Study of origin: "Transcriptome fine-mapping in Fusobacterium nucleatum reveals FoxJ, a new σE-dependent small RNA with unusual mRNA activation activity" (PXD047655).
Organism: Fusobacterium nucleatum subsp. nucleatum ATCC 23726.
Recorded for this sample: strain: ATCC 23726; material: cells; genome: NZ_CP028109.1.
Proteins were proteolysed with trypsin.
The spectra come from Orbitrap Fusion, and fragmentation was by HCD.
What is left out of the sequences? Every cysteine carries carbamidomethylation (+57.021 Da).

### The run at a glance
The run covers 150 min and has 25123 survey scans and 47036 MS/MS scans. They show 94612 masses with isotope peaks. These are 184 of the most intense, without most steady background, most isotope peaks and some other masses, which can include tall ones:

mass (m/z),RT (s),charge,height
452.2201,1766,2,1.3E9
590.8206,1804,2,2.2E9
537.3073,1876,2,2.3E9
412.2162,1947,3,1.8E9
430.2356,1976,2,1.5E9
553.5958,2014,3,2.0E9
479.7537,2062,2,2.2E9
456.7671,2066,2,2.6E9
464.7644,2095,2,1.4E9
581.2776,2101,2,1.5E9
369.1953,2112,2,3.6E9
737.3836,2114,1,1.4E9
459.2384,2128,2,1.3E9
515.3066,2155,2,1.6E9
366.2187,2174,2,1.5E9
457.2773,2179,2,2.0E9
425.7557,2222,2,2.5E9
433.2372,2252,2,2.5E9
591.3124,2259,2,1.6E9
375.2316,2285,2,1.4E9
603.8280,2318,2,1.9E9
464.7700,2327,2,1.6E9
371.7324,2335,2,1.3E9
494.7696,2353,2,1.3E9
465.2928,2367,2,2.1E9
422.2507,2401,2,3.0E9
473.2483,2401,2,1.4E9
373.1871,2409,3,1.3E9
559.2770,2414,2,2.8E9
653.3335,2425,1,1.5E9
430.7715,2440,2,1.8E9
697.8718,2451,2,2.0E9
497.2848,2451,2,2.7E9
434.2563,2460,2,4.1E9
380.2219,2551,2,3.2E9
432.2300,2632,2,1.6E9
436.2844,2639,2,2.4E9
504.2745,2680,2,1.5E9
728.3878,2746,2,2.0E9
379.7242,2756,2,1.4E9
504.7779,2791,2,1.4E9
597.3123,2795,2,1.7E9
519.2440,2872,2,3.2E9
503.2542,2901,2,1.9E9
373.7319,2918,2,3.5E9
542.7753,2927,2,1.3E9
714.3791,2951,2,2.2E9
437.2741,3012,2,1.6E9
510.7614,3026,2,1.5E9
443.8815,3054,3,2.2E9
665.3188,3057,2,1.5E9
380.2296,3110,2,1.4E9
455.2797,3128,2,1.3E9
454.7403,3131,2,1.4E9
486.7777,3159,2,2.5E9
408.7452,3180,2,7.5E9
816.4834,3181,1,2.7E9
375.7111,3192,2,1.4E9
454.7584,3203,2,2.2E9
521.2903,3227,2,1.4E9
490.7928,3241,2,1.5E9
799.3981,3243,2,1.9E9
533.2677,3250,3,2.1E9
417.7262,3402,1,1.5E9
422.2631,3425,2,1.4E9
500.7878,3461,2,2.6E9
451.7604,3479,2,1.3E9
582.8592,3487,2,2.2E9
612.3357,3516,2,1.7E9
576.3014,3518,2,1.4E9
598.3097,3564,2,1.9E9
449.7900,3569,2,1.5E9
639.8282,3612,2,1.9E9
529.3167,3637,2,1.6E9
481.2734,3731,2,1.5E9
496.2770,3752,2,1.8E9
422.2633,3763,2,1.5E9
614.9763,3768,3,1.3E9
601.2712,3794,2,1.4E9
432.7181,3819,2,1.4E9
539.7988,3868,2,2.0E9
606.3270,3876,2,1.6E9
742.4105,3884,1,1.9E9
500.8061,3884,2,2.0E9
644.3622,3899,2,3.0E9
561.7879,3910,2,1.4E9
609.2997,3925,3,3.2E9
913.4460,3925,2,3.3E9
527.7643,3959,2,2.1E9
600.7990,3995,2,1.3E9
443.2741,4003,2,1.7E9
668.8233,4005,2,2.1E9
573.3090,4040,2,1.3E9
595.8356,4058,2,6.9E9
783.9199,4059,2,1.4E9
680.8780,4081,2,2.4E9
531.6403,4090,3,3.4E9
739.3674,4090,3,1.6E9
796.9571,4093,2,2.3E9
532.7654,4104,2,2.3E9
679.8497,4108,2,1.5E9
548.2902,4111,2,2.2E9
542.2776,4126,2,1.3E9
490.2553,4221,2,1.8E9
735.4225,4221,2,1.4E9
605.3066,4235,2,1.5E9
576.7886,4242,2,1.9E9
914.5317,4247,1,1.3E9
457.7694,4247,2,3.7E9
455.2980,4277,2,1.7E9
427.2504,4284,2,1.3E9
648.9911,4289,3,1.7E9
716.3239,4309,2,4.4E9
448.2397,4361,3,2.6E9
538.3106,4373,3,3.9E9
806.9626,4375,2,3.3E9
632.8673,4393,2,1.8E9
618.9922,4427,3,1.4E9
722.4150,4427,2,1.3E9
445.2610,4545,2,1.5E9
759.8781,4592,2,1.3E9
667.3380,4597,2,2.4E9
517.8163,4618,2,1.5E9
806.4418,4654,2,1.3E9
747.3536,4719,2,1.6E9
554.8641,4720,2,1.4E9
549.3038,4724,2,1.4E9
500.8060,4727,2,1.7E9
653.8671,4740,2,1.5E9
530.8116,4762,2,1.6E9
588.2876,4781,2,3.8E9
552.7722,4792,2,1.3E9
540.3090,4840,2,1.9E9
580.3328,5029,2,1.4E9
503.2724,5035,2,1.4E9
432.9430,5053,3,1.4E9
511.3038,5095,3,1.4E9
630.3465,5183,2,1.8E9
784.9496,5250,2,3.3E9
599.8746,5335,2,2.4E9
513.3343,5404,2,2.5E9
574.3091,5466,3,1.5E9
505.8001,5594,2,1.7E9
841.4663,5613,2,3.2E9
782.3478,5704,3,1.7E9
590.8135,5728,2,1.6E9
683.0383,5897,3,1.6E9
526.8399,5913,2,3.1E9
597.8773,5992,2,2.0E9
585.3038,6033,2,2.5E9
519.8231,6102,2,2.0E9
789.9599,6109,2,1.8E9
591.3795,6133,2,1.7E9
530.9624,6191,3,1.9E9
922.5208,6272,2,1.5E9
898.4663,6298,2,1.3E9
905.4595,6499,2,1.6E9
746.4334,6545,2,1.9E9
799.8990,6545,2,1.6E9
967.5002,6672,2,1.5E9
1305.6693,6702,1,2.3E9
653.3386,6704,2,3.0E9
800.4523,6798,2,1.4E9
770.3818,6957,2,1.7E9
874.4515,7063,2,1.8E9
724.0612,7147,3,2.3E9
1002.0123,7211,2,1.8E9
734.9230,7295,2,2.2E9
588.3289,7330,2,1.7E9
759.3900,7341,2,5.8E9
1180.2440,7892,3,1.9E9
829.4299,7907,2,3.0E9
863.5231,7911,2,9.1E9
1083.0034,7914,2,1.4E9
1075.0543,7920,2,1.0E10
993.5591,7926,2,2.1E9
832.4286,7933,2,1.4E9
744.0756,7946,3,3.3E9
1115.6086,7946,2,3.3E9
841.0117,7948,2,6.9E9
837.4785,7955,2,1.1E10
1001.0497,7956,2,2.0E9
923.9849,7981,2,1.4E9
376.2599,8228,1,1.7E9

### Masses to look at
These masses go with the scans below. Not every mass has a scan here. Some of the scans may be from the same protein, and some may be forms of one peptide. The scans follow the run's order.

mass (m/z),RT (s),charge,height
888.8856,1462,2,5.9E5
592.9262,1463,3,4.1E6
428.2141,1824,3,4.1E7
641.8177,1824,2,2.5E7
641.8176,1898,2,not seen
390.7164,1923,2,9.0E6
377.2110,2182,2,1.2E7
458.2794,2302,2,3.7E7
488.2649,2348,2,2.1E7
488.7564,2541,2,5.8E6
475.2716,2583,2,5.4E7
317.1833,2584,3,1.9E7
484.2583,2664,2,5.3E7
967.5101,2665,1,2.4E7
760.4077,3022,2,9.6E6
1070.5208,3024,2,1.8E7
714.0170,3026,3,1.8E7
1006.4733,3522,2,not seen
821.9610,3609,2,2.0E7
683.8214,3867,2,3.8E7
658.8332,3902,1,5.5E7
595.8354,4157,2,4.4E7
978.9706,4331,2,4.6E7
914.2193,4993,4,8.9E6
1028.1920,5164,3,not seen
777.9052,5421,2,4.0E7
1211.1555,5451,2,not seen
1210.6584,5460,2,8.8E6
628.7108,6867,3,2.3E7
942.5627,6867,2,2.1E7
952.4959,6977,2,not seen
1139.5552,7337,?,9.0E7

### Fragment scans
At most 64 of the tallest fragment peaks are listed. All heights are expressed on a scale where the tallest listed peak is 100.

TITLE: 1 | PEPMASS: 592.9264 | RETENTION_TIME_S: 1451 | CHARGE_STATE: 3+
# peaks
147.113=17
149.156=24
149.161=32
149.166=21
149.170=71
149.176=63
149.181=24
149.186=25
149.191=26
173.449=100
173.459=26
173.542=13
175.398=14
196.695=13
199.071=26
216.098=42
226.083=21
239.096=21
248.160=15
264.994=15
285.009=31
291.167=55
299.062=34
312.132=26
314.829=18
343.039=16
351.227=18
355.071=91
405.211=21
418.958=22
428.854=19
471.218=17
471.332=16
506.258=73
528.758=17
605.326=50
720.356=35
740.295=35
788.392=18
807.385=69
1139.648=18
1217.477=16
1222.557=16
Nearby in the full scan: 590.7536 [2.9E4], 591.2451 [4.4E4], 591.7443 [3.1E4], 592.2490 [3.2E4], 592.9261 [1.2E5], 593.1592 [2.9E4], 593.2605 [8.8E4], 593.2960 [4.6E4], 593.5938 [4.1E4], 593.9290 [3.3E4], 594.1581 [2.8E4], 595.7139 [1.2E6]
Ranking:
1. NESSHANTESDVTNSGK (0.98)
Source protein: Outer membrane autotransporter barrel domain protein (HMPREF0397_0489, D5RBA4)
Peak assignments: 147.113 = y1+; 216.098 = a2+; 226.083 = b2-H2O+; 291.167 = y3+; 312.132 = int. SSH; 405.211 = y4+; 506.258 = y5+; 605.326 = y6+; 720.356 = y7+; 740.295 = b7+; 807.385 = y8+; 1222.557 = y12+

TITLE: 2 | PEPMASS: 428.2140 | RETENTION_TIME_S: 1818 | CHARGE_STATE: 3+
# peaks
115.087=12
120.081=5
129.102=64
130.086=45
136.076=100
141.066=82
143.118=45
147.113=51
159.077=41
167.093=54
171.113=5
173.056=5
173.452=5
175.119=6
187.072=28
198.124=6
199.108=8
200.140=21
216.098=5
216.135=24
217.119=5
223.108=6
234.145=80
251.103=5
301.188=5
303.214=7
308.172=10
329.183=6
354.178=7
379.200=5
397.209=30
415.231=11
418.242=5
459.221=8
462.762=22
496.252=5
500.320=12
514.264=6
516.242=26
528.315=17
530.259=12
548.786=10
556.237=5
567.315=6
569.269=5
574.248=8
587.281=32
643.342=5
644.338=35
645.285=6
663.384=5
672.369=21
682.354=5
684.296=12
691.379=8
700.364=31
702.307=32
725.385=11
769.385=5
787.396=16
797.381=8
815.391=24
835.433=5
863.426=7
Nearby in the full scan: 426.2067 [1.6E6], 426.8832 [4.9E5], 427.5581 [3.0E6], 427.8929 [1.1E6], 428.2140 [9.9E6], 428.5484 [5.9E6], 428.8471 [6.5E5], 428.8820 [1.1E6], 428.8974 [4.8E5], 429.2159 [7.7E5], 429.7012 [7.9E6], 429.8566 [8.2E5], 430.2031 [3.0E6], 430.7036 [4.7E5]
Ranking:
1. ADGDGK[+14.0157]SAGIYSK (0.85)
Source protein: Outer membrane autotransporter barrel domain protein (HMPREF0397_0489, D5RBA4)
Peak assignments: 129.102 = y1-H2O+; 130.086 = y1-NH3+; 136.076 = imm(Y); 143.118 = int. GI-CO; 147.113 = y1+; 159.077 = a2+; 171.113 = int. GI; 173.056 = int. DG; 187.072 = b2+; 199.108 = y3++; 200.140 = int. GK[+14.0157]; 216.098 = a3+; 216.135 = y2-H2O+; 217.119 = y2-NH3+; 223.108 = int. YS-CO; 234.145 = y2+; 251.103 = int. YS; 301.188 = int. K[+14.0157]SA; 329.183 = int. SAGI; 379.200 = y3-H2O+; 397.209 = y3+; 462.762 = y9++; 516.242 = b11-H2O++; 548.786 = y11++; 567.315 = y5+; 645.285 = b7+; 725.385 = y7+

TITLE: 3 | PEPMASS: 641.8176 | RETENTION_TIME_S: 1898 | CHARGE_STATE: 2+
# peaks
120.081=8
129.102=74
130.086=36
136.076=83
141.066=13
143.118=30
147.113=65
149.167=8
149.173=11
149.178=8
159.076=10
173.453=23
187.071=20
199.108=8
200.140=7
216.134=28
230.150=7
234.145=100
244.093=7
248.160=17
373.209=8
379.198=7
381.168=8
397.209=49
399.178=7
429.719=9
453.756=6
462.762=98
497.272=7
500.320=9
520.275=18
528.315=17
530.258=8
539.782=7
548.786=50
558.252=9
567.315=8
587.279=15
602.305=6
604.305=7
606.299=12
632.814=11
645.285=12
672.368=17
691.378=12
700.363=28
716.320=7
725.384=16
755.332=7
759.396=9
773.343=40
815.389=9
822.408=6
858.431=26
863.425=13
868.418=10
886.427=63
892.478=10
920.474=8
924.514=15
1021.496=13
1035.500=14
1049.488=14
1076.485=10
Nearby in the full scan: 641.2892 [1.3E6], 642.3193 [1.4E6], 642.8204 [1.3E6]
The same neutral mass as scan 2, at another charge. Recurring here: scan 2's b7+, y1+, y2+, y3+, y5+, y7+, y9++ and y11++.
Ranking:
1. ADGDGK[+14.0157]SAGIYSK (0.90)
Source protein: Outer membrane autotransporter barrel domain protein (HMPREF0397_0489, D5RBA4)
Peak assignments: 129.102 = y1-H2O+; 130.086 = y1-NH3+; 136.076 = imm(Y); 147.113 = y1+; 159.076 = a2+; 187.071 = b2+; 200.140 = int. GK[+14.0157]; 216.134 = y2-H2O+; 230.150 = int. K[+14.0157]S; 234.145 = y2+; 244.093 = b3+; 379.198 = y3-H2O+; 397.209 = y3+; 453.756 = y9-H2O++; 462.762 = y9++; 520.275 = y10++; 530.258 = a6+; 539.782 = y11-H2O++; 548.786 = y11++; 558.252 = b6+; 567.315 = y5+; 606.299 = y12++; 632.814 = precursor-H2O++; 645.285 = b7+; 716.320 = b8+; 725.384 = y7+; 755.332 = b9-H2O+; 773.343 = b9+; 858.431 = a10+; 868.418 = b10-H2O+; 886.427 = b10+; 924.514 = y9+; 1021.496 = a11+; 1049.488 = b11+

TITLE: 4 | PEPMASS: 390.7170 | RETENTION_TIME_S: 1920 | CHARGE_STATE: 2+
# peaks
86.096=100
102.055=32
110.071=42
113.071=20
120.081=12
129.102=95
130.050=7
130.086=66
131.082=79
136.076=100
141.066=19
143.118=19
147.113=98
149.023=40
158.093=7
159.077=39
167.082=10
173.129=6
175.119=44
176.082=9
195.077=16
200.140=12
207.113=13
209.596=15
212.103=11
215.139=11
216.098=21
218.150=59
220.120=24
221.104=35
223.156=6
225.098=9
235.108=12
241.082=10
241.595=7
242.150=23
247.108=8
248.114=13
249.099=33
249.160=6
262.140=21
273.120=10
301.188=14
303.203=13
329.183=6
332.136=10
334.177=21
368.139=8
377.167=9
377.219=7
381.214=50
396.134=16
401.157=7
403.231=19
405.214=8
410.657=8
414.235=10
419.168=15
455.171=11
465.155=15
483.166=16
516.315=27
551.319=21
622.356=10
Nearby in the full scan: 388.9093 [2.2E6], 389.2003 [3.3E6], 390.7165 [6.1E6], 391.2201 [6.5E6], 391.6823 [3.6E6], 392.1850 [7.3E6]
Ranking:
1. ASAGIYAK (0.99)
Source protein: Outer membrane autotransporter barrel domain protein (HMPREF0397_0489, D5RBA4)
Peak assignments: 86.096 = imm(L/I); 129.102 = y1-H2O+; 130.086 = y1-NH3+; 131.082 = a2+; 136.076 = imm(Y); 141.066 = b2-H2O+; 147.113 = y1+; 159.077 = b2+; 200.140 = y2-H2O+; 207.113 = int. YA-CO; 212.103 = b3-H2O+; 216.098 = int. SAG; 218.150 = y2+; 235.108 = int. YA; 242.150 = int. AGI; 329.183 = int. SAGI; 334.177 = int. GIY; 381.214 = y3+; 405.214 = int. AGIY; 551.319 = y5+; 622.356 = y6+

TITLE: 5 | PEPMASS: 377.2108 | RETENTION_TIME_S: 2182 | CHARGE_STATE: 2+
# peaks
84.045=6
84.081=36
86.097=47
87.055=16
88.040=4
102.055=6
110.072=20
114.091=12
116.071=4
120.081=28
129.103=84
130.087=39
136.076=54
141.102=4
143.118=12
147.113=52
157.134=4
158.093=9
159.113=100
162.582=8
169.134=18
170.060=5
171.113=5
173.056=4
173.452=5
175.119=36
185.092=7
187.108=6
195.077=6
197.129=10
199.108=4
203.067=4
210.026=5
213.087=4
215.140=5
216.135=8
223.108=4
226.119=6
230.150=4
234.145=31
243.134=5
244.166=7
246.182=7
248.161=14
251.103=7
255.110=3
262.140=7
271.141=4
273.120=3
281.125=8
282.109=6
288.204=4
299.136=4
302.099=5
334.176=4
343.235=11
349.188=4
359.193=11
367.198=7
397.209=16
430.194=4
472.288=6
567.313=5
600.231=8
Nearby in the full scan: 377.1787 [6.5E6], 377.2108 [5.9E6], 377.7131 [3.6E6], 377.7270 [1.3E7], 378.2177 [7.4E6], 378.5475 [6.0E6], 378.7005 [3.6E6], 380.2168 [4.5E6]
Ranking:
1. SVGIYSK (0.45)
2. SVGLYSK (0.45)
The I/L forms fit the peaks equally well.
Source protein: Outer membrane autotransporter barrel domain protein (HMPREF0397_0489, D5RBA4)
Peak assignments for the leading candidate: 84.081 = imm(K-NH3); 86.097 = imm(L/I); 129.103 = y1-H2O+; 130.087 = y1-NH3+; 136.076 = imm(Y); 143.118 = int. GI-CO; 147.113 = y1+; 159.113 = a2+; 171.113 = int. GI; 187.108 = b2+; 216.135 = a3+; 223.108 = int. YS-CO; 226.119 = b3-H2O+; 234.145 = y2+; 251.103 = int. YS; 334.176 = int. GIY; 397.209 = y3+; 567.313 = y5+

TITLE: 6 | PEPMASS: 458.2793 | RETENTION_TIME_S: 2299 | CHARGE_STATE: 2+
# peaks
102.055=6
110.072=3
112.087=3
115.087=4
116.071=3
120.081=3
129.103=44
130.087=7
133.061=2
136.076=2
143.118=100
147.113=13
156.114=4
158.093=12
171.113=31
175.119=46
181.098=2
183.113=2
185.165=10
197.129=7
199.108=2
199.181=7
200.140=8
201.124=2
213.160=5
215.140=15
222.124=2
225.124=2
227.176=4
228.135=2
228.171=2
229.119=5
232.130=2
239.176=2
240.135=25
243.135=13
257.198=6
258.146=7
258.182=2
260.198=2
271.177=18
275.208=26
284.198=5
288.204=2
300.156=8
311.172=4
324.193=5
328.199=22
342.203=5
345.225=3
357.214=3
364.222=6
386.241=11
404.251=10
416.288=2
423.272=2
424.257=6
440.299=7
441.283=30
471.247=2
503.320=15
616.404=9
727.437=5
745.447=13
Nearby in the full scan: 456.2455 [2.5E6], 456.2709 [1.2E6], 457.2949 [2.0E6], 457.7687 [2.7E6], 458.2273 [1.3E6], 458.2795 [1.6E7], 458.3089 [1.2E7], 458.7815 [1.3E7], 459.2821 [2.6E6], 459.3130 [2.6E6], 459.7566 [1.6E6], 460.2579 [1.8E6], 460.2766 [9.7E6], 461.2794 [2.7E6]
Ranking:
1. GIEIVEKK (0.99)
Source protein: Outer membrane autotransporter barrel domain protein (HMPREF0397_0489, D5RBA4)
Peak assignments: 102.055 = imm(E); 129.103 = y1-H2O+; 130.087 = y1-NH3+; 143.118 = a2+; 147.113 = y1+; 171.113 = b2+; 185.165 = int. IV-CO; 201.124 = int. VE-CO; 213.160 = int. IV; 215.140 = int. IE-CO; 225.124 = int. IE-H2O; 229.119 = int. VE; 240.135 = int. EK-H2O; 243.135 = int. IE; 257.198 = y2-H2O+; 258.146 = int. EK; 258.182 = y2-NH3+; 275.208 = y2+; 300.156 = b3+; 324.193 = int. EIV-H2O; 342.203 = int. EIV; 357.214 = int. VEK; 364.222 = y6-H2O++; 386.241 = y3-H2O+; 404.251 = y3+; 471.247 = int. EIVE; 503.320 = y4+; 616.404 = y5+; 727.437 = y6-H2O+; 745.447 = y6+

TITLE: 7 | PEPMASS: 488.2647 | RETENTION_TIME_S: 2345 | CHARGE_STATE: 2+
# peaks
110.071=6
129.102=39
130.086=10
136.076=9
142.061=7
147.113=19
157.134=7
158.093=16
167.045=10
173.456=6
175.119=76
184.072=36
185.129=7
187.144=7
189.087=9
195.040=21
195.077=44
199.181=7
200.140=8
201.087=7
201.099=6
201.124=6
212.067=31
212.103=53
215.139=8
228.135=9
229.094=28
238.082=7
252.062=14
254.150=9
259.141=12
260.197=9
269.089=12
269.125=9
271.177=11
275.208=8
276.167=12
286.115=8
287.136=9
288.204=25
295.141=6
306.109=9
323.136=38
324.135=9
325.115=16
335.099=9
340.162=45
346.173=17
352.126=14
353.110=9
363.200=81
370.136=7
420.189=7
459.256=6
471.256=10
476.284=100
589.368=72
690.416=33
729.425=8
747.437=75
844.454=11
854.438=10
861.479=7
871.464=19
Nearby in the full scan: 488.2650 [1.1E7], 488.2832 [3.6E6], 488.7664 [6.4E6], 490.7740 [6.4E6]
Ranking:
1. NNGTLISTR (0.50)
2. NNGTILSTR (0.50)
The I/L forms fit the peaks equally well.
Source protein: Outer membrane autotransporter barrel domain protein (HMPREF0397_0489, D5RBA4)
Peak assignments for the leading candidate: 158.093 = y1-NH3+; 175.119 = y1+; 187.144 = int. TL-CO; 189.087 = int. ST; 201.099 = a2+; 201.124 = int. IS; 212.067 = b2-NH3+; 215.139 = int. TL; 229.094 = b2+; 259.141 = y2-NH3+; 269.089 = b3-NH3+; 276.167 = y2+; 286.115 = b3+; 346.173 = y3-NH3+; 363.200 = y3+; 370.136 = b4-NH3+; 459.256 = y4-NH3+; 476.284 = y4+; 589.368 = y5+; 690.416 = y6+; 729.425 = y7-H2O+; 747.437 = y7+; 844.454 = y8-NH3+; 861.479 = y8+

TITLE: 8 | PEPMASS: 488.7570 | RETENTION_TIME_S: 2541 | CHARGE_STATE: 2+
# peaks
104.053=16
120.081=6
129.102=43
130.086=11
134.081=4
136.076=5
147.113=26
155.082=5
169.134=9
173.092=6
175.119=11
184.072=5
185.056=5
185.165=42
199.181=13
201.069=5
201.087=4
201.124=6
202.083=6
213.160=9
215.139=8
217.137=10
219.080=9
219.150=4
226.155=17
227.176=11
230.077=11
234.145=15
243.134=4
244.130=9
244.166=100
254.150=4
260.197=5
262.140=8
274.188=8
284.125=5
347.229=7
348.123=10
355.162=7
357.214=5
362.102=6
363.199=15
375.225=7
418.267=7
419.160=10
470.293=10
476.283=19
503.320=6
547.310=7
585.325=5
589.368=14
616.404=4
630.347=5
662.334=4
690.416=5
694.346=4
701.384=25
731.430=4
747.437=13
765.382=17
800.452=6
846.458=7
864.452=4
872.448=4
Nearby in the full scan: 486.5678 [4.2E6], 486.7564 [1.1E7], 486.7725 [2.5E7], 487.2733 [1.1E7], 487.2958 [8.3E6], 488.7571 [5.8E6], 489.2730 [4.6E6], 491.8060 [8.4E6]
Ranking:
1. NN[+0.9840]GTLISTR (0.75)
2. N[+0.9840]NGTLISTR (0.10)
3. NN[+0.9840]GTILSTR (0.05)
Source protein: Outer membrane autotransporter barrel domain protein (HMPREF0397_0489, D5RBA4)
Peak assignments for the leading candidate: 175.119 = y1+; 202.083 = a2+; 230.077 = b2+; 363.199 = y3+; 476.283 = y4+; 589.368 = y5+; 690.416 = y6+; 747.437 = y7+

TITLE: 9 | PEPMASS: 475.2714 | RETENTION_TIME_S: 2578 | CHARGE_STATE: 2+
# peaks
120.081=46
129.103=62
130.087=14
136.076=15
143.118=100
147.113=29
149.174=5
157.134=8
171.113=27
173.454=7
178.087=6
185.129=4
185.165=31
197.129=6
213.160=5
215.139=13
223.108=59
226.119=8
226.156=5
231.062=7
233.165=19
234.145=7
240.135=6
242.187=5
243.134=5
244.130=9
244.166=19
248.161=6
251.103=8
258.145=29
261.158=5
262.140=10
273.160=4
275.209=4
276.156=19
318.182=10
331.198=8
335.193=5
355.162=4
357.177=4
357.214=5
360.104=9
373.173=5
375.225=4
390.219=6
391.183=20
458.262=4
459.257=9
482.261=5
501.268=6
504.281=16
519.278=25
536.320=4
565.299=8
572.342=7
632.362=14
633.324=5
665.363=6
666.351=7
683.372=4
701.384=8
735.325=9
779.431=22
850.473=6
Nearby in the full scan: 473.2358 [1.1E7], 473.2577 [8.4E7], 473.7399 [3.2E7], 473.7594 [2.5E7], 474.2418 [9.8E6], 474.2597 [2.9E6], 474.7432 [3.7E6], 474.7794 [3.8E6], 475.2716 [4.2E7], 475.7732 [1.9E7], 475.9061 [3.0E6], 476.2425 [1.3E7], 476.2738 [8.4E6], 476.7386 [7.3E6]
Ranking:
1. GIFIKDEK (0.99)
Source protein: Outer membrane autotransporter barrel domain protein (HMPREF0397_0489, D5RBA4)
Peak assignments: 120.081 = imm(F); 129.103 = y1-H2O+; 130.087 = y1-NH3+; 143.118 = a2+; 147.113 = y1+; 171.113 = b2+; 233.165 = int. IF-CO; 242.187 = int. IK; 244.130 = int. KD; 258.145 = y2-H2O+; 261.158 = int. IF; 276.156 = y2+; 318.182 = b3+; 357.214 = int. IKD; 373.173 = y3-H2O+; 390.219 = y6++; 391.183 = y3+; 501.268 = y4-H2O+; 504.281 = int. FIKD; 519.278 = y4+; 632.362 = y5+; 779.431 = y6+

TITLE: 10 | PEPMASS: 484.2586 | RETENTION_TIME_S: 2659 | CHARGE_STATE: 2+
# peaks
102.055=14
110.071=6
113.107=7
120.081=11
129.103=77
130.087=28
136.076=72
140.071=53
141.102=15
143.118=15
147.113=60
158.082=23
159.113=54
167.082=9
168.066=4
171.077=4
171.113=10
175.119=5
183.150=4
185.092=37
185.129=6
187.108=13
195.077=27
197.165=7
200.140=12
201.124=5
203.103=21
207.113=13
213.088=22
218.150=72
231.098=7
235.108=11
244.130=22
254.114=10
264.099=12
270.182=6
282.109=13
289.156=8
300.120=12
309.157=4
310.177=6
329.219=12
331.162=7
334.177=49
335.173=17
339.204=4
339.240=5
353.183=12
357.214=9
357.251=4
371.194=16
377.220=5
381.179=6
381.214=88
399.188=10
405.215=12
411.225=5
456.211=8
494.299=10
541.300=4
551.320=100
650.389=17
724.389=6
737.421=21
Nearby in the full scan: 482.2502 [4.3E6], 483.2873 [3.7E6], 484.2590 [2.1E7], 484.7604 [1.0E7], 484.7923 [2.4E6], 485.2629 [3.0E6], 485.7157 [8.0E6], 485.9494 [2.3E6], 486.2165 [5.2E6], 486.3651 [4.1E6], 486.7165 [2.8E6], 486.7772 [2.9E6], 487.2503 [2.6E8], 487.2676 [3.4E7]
Ranking:
1. ETSVGIYAK (0.99)
Source protein: Outer membrane autotransporter barrel domain protein (HMPREF0397_0489, D5RBA4)
Peak assignments: 102.055 = a1+; 129.103 = y1-H2O+; 130.087 = y1-NH3+; 136.076 = imm(Y); 143.118 = int. GI-CO; 147.113 = y1+; 159.113 = int. SV-CO; 171.113 = int. GI; 187.108 = int. SV; 200.140 = y2-H2O+; 201.124 = y2-NH3+; 203.103 = a2+; 207.113 = int. YA-CO; 213.088 = b2-H2O+; 218.150 = y2+; 231.098 = b2+; 235.108 = int. YA; 244.130 = int. SVG; 270.182 = int. VGI; 300.120 = b3-H2O+; 334.177 = int. GIY; 357.214 = int. SVGI; 381.214 = y3+; 399.188 = b4-H2O+; 405.215 = int. GIYA; 411.225 = y8-NH3++; 456.211 = b5-H2O+; 494.299 = y4+; 551.320 = y5+; 650.389 = y6+; 737.421 = y7+

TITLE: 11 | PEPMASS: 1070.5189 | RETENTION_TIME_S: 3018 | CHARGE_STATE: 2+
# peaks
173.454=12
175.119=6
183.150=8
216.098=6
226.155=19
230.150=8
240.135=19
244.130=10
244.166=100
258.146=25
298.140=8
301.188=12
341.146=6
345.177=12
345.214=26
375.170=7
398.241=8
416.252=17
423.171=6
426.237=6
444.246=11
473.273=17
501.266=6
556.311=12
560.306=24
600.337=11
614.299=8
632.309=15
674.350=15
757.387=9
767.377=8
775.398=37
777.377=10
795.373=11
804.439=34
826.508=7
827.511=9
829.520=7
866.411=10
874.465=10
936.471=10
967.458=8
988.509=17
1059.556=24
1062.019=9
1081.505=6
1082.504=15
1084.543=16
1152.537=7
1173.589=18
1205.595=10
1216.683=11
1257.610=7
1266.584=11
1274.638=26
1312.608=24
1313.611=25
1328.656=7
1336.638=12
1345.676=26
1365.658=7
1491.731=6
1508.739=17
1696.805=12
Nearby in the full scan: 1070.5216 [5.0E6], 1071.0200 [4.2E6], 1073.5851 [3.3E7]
Ranking:
1. KESVGMYATNANVTNSGATPK (0.99)
Source protein: Outer membrane autotransporter barrel domain protein (HMPREF0397_0489, D5RBA4)
Peak assignments: 216.098 = int. TN; 226.155 = y2-H2O+; 230.150 = a2+; 240.135 = b2-H2O+; 244.130 = int. SVG; 244.166 = y2+; 258.146 = b2+; 345.177 = b3+; 345.214 = y3+; 375.170 = int. SVGM; 398.241 = y4-H2O+; 416.252 = y4+; 423.171 = int. GMYA; 426.237 = b4-H2O+; 444.246 = b4+; 473.273 = y5+; 501.266 = b5+; 560.306 = y6+; 614.299 = b6-H2O+; 632.309 = b6+; 674.350 = y7+; 757.387 = y8-H2O+; 767.377 = a7+; 775.398 = y8+; 795.373 = b7+; 866.411 = b8+; 874.465 = y9+; 967.458 = b9+; 988.509 = y10+; 1059.556 = y11+; 1062.019 = precursor-NH3++; 1081.505 = b10+; 1152.537 = b11+; 1173.589 = y12+; 1257.610 = y13-NH3+; 1266.584 = b12+; 1274.638 = y13+; 1328.656 = y14-NH3+; 1345.676 = y14+; 1365.658 = b13+; 1508.739 = y15+; 1696.805 = y17+

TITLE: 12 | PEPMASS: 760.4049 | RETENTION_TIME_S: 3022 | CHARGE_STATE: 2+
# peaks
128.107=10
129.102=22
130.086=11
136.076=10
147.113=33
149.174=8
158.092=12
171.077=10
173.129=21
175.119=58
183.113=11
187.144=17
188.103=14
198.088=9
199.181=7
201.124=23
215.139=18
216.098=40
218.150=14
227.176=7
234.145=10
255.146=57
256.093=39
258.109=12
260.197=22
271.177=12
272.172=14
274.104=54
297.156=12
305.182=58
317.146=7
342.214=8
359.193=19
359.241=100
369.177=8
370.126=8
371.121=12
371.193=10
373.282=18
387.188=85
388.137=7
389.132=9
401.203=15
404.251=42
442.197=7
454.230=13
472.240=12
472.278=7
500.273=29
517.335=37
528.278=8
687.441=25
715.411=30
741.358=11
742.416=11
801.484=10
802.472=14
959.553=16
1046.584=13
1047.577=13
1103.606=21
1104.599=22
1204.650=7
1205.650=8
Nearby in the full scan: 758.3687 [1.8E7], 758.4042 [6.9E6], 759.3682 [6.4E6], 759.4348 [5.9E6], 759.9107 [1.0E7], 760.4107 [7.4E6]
Ranking:
1. VTNTGSGTNGIIVSAK isolated at M+1 (0.55)
2. VTN[+0.9840]TGSGTNGIIVSAK (0.30)
Deamidation and a 13C precursor both add about 1 Da.
Source protein: Outer membrane autotransporter barrel domain protein (HMPREF0397_0489, D5RBA4)
Peak assignments for the leading candidate: 129.102 = y1-H2O+; 130.086 = y1-NH3+; 147.113 = y1+; 173.129 = a2+; 183.113 = b2-H2O+; 201.124 = b2+; 218.150 = y2+; 297.156 = b3-H2O+; 305.182 = y3+; 317.146 = int. TNT; 404.251 = y4+; 517.335 = y5+; 687.441 = y7+; 801.484 = y8+; 959.553 = y10+; 1046.584 = y11+; 1103.606 = y12+; 1104.599 = y12+ 13C; 1204.650 = y13+; 1205.650 = y13+ 13C

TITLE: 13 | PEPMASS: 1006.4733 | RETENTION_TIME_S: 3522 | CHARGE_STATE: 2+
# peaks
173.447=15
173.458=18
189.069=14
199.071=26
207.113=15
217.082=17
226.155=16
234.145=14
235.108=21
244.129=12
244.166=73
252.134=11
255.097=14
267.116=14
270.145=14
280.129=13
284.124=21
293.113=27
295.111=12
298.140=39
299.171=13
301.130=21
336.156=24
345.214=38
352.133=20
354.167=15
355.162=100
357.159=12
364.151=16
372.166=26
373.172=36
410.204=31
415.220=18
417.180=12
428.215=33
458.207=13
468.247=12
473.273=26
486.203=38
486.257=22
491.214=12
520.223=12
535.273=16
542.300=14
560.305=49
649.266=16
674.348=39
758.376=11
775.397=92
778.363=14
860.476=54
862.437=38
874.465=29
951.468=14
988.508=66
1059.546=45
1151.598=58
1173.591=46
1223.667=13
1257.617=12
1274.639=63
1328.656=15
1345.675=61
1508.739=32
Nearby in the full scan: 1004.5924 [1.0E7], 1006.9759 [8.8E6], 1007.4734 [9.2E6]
Compared with scan 11, this peptide measures about 128.09 Da lighter. The peaks in common include that scan's y8+, y9+, y10+, y11+, y12+, y13+, y14+ and y15+. Moved by the same mass: scan 11's b3+ to 217.082 (b2+ here), b5+ to 373.172 (b4+ here).
Ranking:
1. ESVGMYATNANVTNSGATPK (0.99)
Source protein: Outer membrane autotransporter barrel domain protein (HMPREF0397_0489, D5RBA4)
Peak assignments: 189.069 = int. GM; 199.071 = b2-H2O+; 207.113 = int. YA-CO; 217.082 = b2+; 226.155 = y2-H2O+; 235.108 = int. YA; 244.129 = int. SVG; 244.166 = y2+; 252.134 = int. ATP-H2O; 267.116 = int. MY-CO; 270.145 = int. ATP; 295.111 = int. MY; 298.140 = b3-H2O+; 336.156 = int. YAT; 345.214 = y3+; 352.133 = int. GMY; 355.162 = b4-H2O+; 373.172 = b4+; 473.273 = y5+; 486.203 = b5-H2O+; 542.300 = y6-H2O+; 560.305 = y6+; 649.266 = b6-H2O+; 674.348 = y7+; 758.376 = y8-NH3+; 775.397 = y8+; 874.465 = y9+; 988.508 = y10+; 1059.546 = y11+; 1173.591 = y12+; 1257.617 = y13-NH3+; 1274.639 = y13+; 1328.656 = y14-NH3+; 1345.675 = y14+; 1508.739 = y15+

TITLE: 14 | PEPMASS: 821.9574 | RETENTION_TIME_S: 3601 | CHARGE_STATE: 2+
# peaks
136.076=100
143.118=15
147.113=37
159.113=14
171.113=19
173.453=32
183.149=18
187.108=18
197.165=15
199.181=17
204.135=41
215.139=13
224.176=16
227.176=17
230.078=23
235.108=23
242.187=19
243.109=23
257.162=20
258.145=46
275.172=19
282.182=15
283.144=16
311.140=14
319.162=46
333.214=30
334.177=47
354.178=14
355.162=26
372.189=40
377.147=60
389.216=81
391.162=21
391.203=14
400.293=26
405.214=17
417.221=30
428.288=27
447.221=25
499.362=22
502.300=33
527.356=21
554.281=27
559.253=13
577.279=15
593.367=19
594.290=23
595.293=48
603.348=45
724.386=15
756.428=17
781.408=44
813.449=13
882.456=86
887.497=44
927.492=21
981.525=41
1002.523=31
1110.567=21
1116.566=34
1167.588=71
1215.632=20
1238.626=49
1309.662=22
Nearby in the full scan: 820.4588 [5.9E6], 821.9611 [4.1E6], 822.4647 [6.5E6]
Ranking:
1. KLSVVNN[+0.9840]GNITINQK (0.99)
Source protein: Outer membrane autotransporter barrel domain protein (HMPREF0397_0489, D5RBA4)
Peak assignments: 147.113 = y1+; 224.176 = b2-H2O+; 242.187 = b2+; 257.162 = y2-H2O+; 258.145 = y2-NH3+; 275.172 = y2+; 372.189 = y3-NH3+; 389.216 = y3+; 400.293 = a4+; 428.288 = b4+; 499.362 = a5+; 502.300 = y4+; 527.356 = b5+; 603.348 = y5+; 756.428 = b7+; 813.449 = b8+; 887.497 = y8+; 927.492 = b9+; 1002.523 = y9+; 1116.566 = y10+; 1215.632 = y11+

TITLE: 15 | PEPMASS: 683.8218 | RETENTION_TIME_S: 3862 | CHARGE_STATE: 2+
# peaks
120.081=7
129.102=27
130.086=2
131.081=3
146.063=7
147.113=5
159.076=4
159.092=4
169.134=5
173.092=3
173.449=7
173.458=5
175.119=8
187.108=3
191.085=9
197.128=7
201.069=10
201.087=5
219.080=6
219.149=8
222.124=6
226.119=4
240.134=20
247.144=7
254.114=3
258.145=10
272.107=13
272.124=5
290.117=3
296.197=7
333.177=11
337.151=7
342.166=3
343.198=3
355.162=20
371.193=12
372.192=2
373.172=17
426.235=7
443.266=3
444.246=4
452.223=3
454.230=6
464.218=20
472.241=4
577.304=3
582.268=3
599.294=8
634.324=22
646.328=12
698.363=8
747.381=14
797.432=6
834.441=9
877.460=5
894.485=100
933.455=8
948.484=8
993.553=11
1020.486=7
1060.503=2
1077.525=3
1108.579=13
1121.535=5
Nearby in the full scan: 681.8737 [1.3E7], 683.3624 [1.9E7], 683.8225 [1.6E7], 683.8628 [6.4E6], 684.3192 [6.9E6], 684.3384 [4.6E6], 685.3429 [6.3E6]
Ranking:
1. MSAENSIGIMGEK (0.99)
Source protein: Outer membrane autotransporter barrel domain protein (HMPREF0397_0489, D5RBA4)
Peak assignments: 129.102 = y1-H2O+; 130.086 = y1-NH3+; 147.113 = y1+; 191.085 = a2+; 201.069 = b2-H2O+; 219.080 = b2+; 258.145 = y2-H2O+; 272.107 = b3-H2O+; 290.117 = b3+; 333.177 = y3+; 464.218 = y4+; 577.304 = y5+; 634.324 = y6+; 834.441 = y8+; 948.484 = y9+; 1060.503 = y10-NH3+; 1077.525 = y10+
Probable co-eluting peptide: EKDVPVVFYNR (2+, m/z 683.36): 175.119 = y1+; 373.172 = b3+; 452.223 = y3+; 472.241 = b4+; 599.294 = y4+; 698.363 = y5+; 797.432 = y6+; 894.485 = y7+; 993.553 = y8+; 1108.579 = y9+

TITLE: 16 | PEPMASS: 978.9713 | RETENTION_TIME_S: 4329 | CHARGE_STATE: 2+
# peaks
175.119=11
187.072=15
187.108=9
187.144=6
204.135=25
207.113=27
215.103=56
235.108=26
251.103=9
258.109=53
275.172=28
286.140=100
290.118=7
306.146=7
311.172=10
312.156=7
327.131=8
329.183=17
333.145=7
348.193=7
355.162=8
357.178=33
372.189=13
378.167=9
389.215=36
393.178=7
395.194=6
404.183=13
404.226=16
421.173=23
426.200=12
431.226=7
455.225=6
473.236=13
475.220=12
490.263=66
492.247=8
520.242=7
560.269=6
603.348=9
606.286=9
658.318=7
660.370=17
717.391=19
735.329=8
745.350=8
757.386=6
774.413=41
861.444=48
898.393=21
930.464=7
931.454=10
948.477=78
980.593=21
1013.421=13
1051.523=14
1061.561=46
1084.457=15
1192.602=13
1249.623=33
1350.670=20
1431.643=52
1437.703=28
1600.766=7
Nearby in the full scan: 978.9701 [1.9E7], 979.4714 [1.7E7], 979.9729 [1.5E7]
Ranking:
1. VDAAYSTGMLSSGGGITNAGK (0.99)
Source protein: Outer membrane autotransporter barrel domain protein (HMPREF0397_0489, D5RBA4)
Peak assignments: 187.072 = int. DA; 187.108 = a2+; 204.135 = y2+; 207.113 = int. AY-CO; 215.103 = b2+; 235.108 = int. AY; 251.103 = int. YS; 258.109 = int. DAA; 275.172 = y3+; 286.140 = b3+; 290.118 = int. TGM; 306.146 = int. AAY; 329.183 = a4+; 357.178 = b4+; 372.189 = y4-NH3+; 389.215 = y4+; 393.178 = int. AAYS; 421.173 = int. DAAY; 431.226 = y10++; 473.236 = y5-NH3+; 490.263 = y5+; 492.247 = a5+; 520.242 = b5+; 603.348 = y6+; 660.370 = y7+; 717.391 = y8+; 757.386 = y9-NH3+; 774.413 = y9+; 861.444 = y10+; 930.464 = y11-H2O+; 931.454 = y11-NH3+; 948.477 = y11+; 1061.561 = y12+; 1192.602 = y13+; 1249.623 = y14+; 1350.670 = y15+; 1437.703 = y16+; 1600.766 = y17+

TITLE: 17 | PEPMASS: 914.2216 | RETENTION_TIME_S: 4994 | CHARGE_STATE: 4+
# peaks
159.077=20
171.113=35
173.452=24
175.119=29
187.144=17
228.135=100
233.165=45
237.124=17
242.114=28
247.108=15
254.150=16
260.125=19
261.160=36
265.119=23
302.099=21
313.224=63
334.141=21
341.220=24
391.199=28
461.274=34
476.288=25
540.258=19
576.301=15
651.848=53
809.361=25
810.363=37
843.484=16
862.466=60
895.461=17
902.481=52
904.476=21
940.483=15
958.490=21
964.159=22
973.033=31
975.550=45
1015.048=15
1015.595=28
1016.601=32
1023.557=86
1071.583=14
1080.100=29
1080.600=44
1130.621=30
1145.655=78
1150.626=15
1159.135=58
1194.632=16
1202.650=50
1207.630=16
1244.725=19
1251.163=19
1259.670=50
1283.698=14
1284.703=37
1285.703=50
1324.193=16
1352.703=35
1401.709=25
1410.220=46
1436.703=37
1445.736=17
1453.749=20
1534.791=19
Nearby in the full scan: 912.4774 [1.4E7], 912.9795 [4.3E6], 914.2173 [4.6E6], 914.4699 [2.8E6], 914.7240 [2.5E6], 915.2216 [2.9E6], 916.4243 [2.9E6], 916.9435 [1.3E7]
Ranking:
1. GIGIYTSAANGENSGTITM[+15.9949]QNKNAVGILGSK[+14.0157]DSNLK (0.35)
Source protein: Outer membrane autotransporter barrel domain protein (HMPREF0397_0489, D5RBA4), if the peptide is right
Peak assignments: 171.113 = b2+; 228.135 = b3+; 242.114 = int. TSA-H2O; 260.125 = int. TSA; 313.224 = a4+; 341.220 = b4+; 461.274 = y4+; 576.301 = y5+; 862.466 = y8+; 975.550 = y9+; 1145.655 = y11+; 1194.632 = y23-H2O++; 1244.725 = y12+; 1401.709 = y27-H2O++

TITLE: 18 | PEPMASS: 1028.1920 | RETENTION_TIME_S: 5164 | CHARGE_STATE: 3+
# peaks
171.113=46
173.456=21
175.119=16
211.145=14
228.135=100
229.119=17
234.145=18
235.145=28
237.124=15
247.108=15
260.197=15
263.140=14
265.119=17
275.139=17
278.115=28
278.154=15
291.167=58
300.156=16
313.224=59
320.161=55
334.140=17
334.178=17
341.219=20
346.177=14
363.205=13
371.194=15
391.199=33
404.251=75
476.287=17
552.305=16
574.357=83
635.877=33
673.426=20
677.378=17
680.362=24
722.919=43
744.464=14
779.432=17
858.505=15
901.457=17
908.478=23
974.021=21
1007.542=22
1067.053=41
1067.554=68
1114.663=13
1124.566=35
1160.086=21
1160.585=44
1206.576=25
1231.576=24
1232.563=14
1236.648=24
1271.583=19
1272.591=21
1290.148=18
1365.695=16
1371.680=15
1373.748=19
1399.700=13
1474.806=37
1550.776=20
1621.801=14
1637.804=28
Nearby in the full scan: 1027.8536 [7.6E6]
Ranking:
1. GIGIYTSAANGENSGTITM[+15.9949]QNKNAVGILGSK (0.90)
Source protein: Outer membrane autotransporter barrel domain protein (HMPREF0397_0489, D5RBA4)
Peak assignments: 171.113 = b2+; 228.135 = b3+; 234.145 = y2+; 291.167 = y3+; 313.224 = a4+; 334.178 = int. GIY; 341.219 = b4+; 404.251 = y4+; 574.357 = y6+; 673.426 = y7+; 744.464 = y8+; 858.505 = y9+; 1160.585 = y23++; 1290.148 = y26++; 1371.680 = y27++
Probable co-eluting peptide: GVYVSGQETQVEVQYELK (2+, m/z 1028.51): 260.197 = y2+; 320.161 = b3+; 552.305 = y4+; 680.362 = y5+; 779.432 = y6+; 908.478 = y7+; 1007.542 = y8+; 1236.648 = y10+; 1365.695 = y11+; 1550.776 = y13+; 1637.804 = y14+

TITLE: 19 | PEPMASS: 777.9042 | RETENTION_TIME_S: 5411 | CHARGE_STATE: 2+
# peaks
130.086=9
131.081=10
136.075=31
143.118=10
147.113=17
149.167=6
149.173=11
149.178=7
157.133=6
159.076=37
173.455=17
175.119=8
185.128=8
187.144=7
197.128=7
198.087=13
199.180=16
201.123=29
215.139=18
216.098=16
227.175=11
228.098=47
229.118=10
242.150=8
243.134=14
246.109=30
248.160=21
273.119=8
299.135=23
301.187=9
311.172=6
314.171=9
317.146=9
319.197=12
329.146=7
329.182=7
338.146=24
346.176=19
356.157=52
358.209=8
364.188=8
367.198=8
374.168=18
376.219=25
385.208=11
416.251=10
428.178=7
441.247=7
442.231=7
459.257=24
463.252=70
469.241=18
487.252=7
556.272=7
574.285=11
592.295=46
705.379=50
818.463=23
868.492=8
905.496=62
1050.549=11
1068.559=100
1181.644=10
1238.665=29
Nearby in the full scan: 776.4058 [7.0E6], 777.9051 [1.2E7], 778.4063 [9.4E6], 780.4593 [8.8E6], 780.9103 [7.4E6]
Ranking:
1. TGSAGIYSIIESGATK (0.99)
Source protein: Outer membrane autotransporter barrel domain protein (HMPREF0397_0489, D5RBA4)
Peak assignments: 130.086 = y1-NH3+; 131.081 = a2+; 136.075 = imm(Y); 147.113 = y1+; 159.076 = b2+; 198.087 = int. GSA-H2O; 199.180 = int. II-CO; 201.123 = int. SI; 215.139 = int. IE-CO; 216.098 = int. GSA; 227.175 = int. II; 228.098 = b3-H2O+; 242.150 = int. AGI; 243.134 = int. IE; 246.109 = b3+; 248.160 = y2+; 273.119 = int. GSAG; 299.135 = b4-H2O+; 301.187 = y3-H2O+; 317.146 = b4+; 319.197 = y3+; 329.182 = int. SAGI; 346.176 = int. IYS-H2O; 356.157 = b5-H2O+; 358.209 = y4-H2O+; 364.188 = int. IYS; 374.168 = b5+; 376.219 = y4+; 459.257 = a6+; 463.252 = y5+; 469.241 = b6-H2O+; 487.252 = b6+; 574.285 = y6-H2O+; 592.295 = y6+; 705.379 = y7+; 818.463 = y8+; 905.496 = y9+; 1050.549 = y10-H2O+; 1068.559 = y10+; 1181.644 = y11+; 1238.665 = y12+

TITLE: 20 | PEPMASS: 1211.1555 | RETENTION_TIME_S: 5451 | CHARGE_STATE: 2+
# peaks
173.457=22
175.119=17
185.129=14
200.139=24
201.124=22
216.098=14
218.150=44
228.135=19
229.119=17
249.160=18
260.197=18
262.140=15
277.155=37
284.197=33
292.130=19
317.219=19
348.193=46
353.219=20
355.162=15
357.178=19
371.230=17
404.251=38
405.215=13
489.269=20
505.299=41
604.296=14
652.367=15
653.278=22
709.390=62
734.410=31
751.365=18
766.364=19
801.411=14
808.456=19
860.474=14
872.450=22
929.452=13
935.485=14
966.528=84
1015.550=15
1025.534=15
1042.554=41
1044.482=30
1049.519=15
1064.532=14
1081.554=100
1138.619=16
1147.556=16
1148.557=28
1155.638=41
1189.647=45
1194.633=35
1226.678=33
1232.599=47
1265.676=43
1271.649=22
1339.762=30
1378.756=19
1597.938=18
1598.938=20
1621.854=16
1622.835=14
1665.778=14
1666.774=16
Ranking:
1. KLETNTNAGLIAIN[+0.9840]GTVGFTSVAK isolated at M+1 (0.90)
Source protein: Outer membrane autotransporter barrel domain protein (HMPREF0397_0489, D5RBA4)
Peak assignments: 185.129 = int. IA; 200.139 = y2-H2O+; 201.124 = y2-NH3+; 216.098 = int. TN; 218.150 = y2+; 229.119 = int. IN[+0.9840]; 284.197 = int. GLI; 317.219 = y3+; 353.219 = b3-H2O+; 357.178 = int. AIN[+0.9840]G; 371.230 = b3+; 404.251 = y4+; 405.215 = int. TVGF; 505.299 = y5+; 652.367 = y6+; 709.390 = y7+; 801.411 = b7+; 808.456 = y8+; 872.450 = b8+; 966.528 = y10+; 1042.554 = b10+; 1064.532 = y11-NH3+; 1081.554 = y11+; 1138.619 = b11-NH3+; 1155.638 = b11+; 1194.633 = y12+; 1226.678 = b12+; 1265.676 = y13+; 1339.762 = b13+; 1378.756 = y14+

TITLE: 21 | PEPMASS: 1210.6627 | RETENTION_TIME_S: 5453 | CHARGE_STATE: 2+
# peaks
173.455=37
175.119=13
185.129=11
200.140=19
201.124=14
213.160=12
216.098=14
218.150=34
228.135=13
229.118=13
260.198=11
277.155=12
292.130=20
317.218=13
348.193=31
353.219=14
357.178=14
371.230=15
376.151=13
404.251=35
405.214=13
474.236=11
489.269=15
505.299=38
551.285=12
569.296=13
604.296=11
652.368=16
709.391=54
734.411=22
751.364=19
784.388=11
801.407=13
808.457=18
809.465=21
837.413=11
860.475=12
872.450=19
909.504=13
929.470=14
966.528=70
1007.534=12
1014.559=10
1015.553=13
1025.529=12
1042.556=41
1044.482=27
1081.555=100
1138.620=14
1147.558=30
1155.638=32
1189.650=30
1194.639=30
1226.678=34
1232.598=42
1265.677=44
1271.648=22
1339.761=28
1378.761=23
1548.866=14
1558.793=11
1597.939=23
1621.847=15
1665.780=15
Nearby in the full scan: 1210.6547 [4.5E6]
Ranking:
1. KLETNTNAGLIAIN[+0.9840]GTVGFTSVAK (0.99)
Source protein: Outer membrane autotransporter barrel domain protein (HMPREF0397_0489, D5RBA4)
Peak assignments: 185.129 = int. IA; 200.140 = y2-H2O+; 201.124 = y2-NH3+; 216.098 = int. TN; 218.150 = y2+; 229.118 = int. IN[+0.9840]; 317.218 = y3+; 353.219 = b3-H2O+; 357.178 = int. AIN[+0.9840]G; 371.230 = b3+; 404.251 = y4+; 405.214 = int. TVGF; 505.299 = y5+; 569.296 = b5-NH3+; 652.368 = y6+; 709.391 = y7+; 784.388 = b7-NH3+; 801.407 = b7+; 808.457 = y8+; 872.450 = b8+; 909.504 = y9+; 929.470 = b9+; 966.528 = y10+; 1014.559 = a10+; 1015.553 = a10+ 13C; 1042.556 = b10+; 1081.555 = y11+; 1138.620 = b11-NH3+; 1155.638 = b11+; 1194.639 = y12+; 1226.678 = b12+; 1265.677 = y13+; 1339.761 = b13+; 1378.761 = y14+; 1548.866 = y16+

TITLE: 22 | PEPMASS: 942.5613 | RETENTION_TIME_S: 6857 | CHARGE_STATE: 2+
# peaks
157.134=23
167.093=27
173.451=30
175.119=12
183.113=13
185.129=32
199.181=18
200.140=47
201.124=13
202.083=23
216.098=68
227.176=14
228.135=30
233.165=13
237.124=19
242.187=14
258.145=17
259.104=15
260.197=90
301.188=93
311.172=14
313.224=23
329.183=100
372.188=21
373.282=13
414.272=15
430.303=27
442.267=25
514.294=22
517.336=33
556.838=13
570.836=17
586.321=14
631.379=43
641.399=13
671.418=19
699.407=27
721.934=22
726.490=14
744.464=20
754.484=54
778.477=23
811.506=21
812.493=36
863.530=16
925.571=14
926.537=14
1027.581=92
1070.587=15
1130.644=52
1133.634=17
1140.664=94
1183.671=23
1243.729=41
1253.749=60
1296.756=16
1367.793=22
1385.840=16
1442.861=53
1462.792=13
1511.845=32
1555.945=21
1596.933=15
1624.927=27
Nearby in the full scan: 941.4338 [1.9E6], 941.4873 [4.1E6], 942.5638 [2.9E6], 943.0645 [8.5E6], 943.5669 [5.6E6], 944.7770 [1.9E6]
Ranking:
1. SAGIIGK[+14.0157]LGSEIINSGIIK (0.90)
Source protein: Outer membrane autotransporter barrel domain protein (HMPREF0397_0489, D5RBA4)
Peak assignments: 199.181 = int. II-CO; 200.140 = int. GK[+14.0157]; 202.083 = int. NS; 216.098 = b3+; 227.176 = int. II; 228.135 = int. IN; 242.187 = y2-H2O+; 258.145 = int. LGS; 259.104 = int. NSG; 260.197 = y2+; 301.188 = a4+; 311.172 = b4-H2O+; 313.224 = int. IGK[+14.0157]; 329.183 = b4+; 372.188 = int. INSG; 373.282 = y3+; 414.272 = a5+; 430.303 = y4+; 442.267 = b5+; 514.294 = b11++; 517.336 = y5+; 570.836 = b12++; 631.379 = y6+; 641.399 = b7+; 721.934 = y14++; 726.490 = a8+; 744.464 = y7+; 754.484 = b8+; 778.477 = y15++; 811.506 = b9+; 863.530 = y17++; 1027.581 = b11+; 1130.644 = y11+; 1140.664 = b12+; 1243.729 = y12+; 1253.749 = b13+; 1367.793 = b14+; 1385.840 = y13+; 1442.861 = y14+; 1511.845 = b16+; 1555.945 = y15+; 1596.933 = a17+; 1624.927 = b17+

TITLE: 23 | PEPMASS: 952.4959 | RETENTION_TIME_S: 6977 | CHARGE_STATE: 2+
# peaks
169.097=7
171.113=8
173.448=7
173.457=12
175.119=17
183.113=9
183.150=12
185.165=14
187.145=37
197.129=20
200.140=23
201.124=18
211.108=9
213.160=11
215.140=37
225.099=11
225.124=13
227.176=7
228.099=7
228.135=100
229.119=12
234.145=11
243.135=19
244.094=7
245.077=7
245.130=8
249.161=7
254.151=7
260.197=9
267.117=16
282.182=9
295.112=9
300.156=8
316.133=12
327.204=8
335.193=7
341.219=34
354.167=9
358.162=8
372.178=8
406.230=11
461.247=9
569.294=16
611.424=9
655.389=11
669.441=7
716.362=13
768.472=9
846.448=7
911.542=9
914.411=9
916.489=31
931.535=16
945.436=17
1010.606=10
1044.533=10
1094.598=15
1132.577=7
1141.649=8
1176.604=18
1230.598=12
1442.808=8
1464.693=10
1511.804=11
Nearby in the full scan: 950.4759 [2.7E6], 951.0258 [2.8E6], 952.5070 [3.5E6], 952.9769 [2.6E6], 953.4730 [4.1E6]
Ranking:
1. INIVSFGEGASLFYATSK (0.99)
Source protein: Outer membrane autotransporter barrel domain protein (HMPREF0397_0489, D5RBA4)
Peak assignments: 200.140 = a2+; 211.108 = b2-NH3+; 228.135 = b2+; 234.145 = y2+; 244.094 = int. GEG; 327.204 = int. NIV; 335.193 = y3+; 341.219 = b3+; 406.230 = y4+; 569.294 = y5+; 716.362 = y6+; 1044.533 = y10+; 1230.598 = y12+; 1464.693 = y14+

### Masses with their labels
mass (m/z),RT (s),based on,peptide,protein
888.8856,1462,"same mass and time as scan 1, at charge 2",NESSHANTESDVTNSGK,Outer membrane autotransporter barrel domain protein (D5RBA4)
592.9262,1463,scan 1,NESSHANTESDVTNSGK,Outer membrane autotransporter barrel domain protein (D5RBA4)
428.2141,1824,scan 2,ADGDGK[+14.0157]SAGIYSK,Outer membrane autotransporter barrel domain protein (D5RBA4)
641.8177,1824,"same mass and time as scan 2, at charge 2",ADGDGK[+14.0157]SAGIYSK,Outer membrane autotransporter barrel domain protein (D5RBA4)
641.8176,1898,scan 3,ADGDGK[+14.0157]SAGIYSK,Outer membrane autotransporter barrel domain protein (D5RBA4)
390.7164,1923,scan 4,ASAGIYAK,Outer membrane autotransporter barrel domain protein (D5RBA4)
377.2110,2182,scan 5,SVGIYSK (I or L uncertain),Outer membrane autotransporter barrel domain protein (D5RBA4)
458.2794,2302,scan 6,GIEIVEKK,Outer membrane autotransporter barrel domain protein (D5RBA4)
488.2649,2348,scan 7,NNGTLISTR (I or L uncertain),Outer membrane autotransporter barrel domain protein (D5RBA4)
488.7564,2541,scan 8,NN[+0.9840]GTLISTR (site uncertain),Outer membrane autotransporter barrel domain protein (D5RBA4)
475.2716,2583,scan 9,GIFIKDEK,Outer membrane autotransporter barrel domain protein (D5RBA4)
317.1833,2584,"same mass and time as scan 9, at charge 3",GIFIKDEK,Outer membrane autotransporter barrel domain protein (D5RBA4)
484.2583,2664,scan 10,ETSVGIYAK,Outer membrane autotransporter barrel domain protein (D5RBA4)
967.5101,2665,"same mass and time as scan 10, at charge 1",ETSVGIYAK,Outer membrane autotransporter barrel domain protein (D5RBA4)
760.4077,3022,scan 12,VTNTGSGTNGIIVSAK isolated at M+1 (uncertain),Outer membrane autotransporter barrel domain protein (D5RBA4)
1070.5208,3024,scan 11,KESVGMYATNANVTNSGATPK,Outer membrane autotransporter barrel domain protein (D5RBA4)
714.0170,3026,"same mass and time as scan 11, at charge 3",KESVGMYATNANVTNSGATPK,Outer membrane autotransporter barrel domain protein (D5RBA4)
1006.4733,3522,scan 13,ESVGMYATNANVTNSGATPK,Outer membrane autotransporter barrel domain protein (D5RBA4)
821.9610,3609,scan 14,KLSVVNN[+0.9840]GNITINQK,Outer membrane autotransporter barrel domain protein (D5RBA4)
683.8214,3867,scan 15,MSAENSIGIMGEK,Outer membrane autotransporter barrel domain protein (D5RBA4)
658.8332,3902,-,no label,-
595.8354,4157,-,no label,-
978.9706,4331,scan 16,VDAAYSTGMLSSGGGITNAGK,Outer membrane autotransporter barrel domain protein (D5RBA4)
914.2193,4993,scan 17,GIGIYTSAANGENSGTITM[+15.9949]QNKNAVGILGSK[+14.0157]DSNLK (only a guess),"Outer membrane autotransporter barrel domain protein (D5RBA4), if the peptide is right"
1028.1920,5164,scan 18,GIGIYTSAANGENSGTITM[+15.9949]QNKNAVGILGSK,Outer membrane autotransporter barrel domain protein (D5RBA4)
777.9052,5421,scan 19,TGSAGIYSIIESGATK,Outer membrane autotransporter barrel domain protein (D5RBA4)
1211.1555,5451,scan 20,KLETNTNAGLIAIN[+0.9840]GTVGFTSVAK isolated at M+1,Outer membrane autotransporter barrel domain protein (D5RBA4)
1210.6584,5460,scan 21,KLETNTNAGLIAIN[+0.9840]GTVGFTSVAK,Outer membrane autotransporter barrel domain protein (D5RBA4)
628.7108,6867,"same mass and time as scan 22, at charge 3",SAGIIGK[+14.0157]LGSEIINSGIIK,Outer membrane autotransporter barrel domain protein (D5RBA4)
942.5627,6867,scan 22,SAGIIGK[+14.0157]LGSEIINSGIIK,Outer membrane autotransporter barrel domain protein (D5RBA4)
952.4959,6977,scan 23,INIVSFGEGASLFYATSK,Outer membrane autotransporter barrel domain protein (D5RBA4)
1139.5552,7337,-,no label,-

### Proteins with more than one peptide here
- Scans 1, 2, 3, 4, 5, 6, 7, 8, 9, 10, 11, 12, 13, 14, 15, 16, 18, 19, 20, 21, 22 and 23: 19 peptides of Outer membrane autotransporter barrel domain protein (HMPREF0397_0489, D5RBA4). These scans cover residues 1077-1094, 1131-1163, 1167-1197, 1238-1246, 1267-1279, 1300-1307, 1327-1339, 1351-1358, 1411-1431, 1437-1472, 1497-1527, 1536-1552, 1570-1585 and 1587-1605 of its 3786 residues. Scan 17 may belong here too.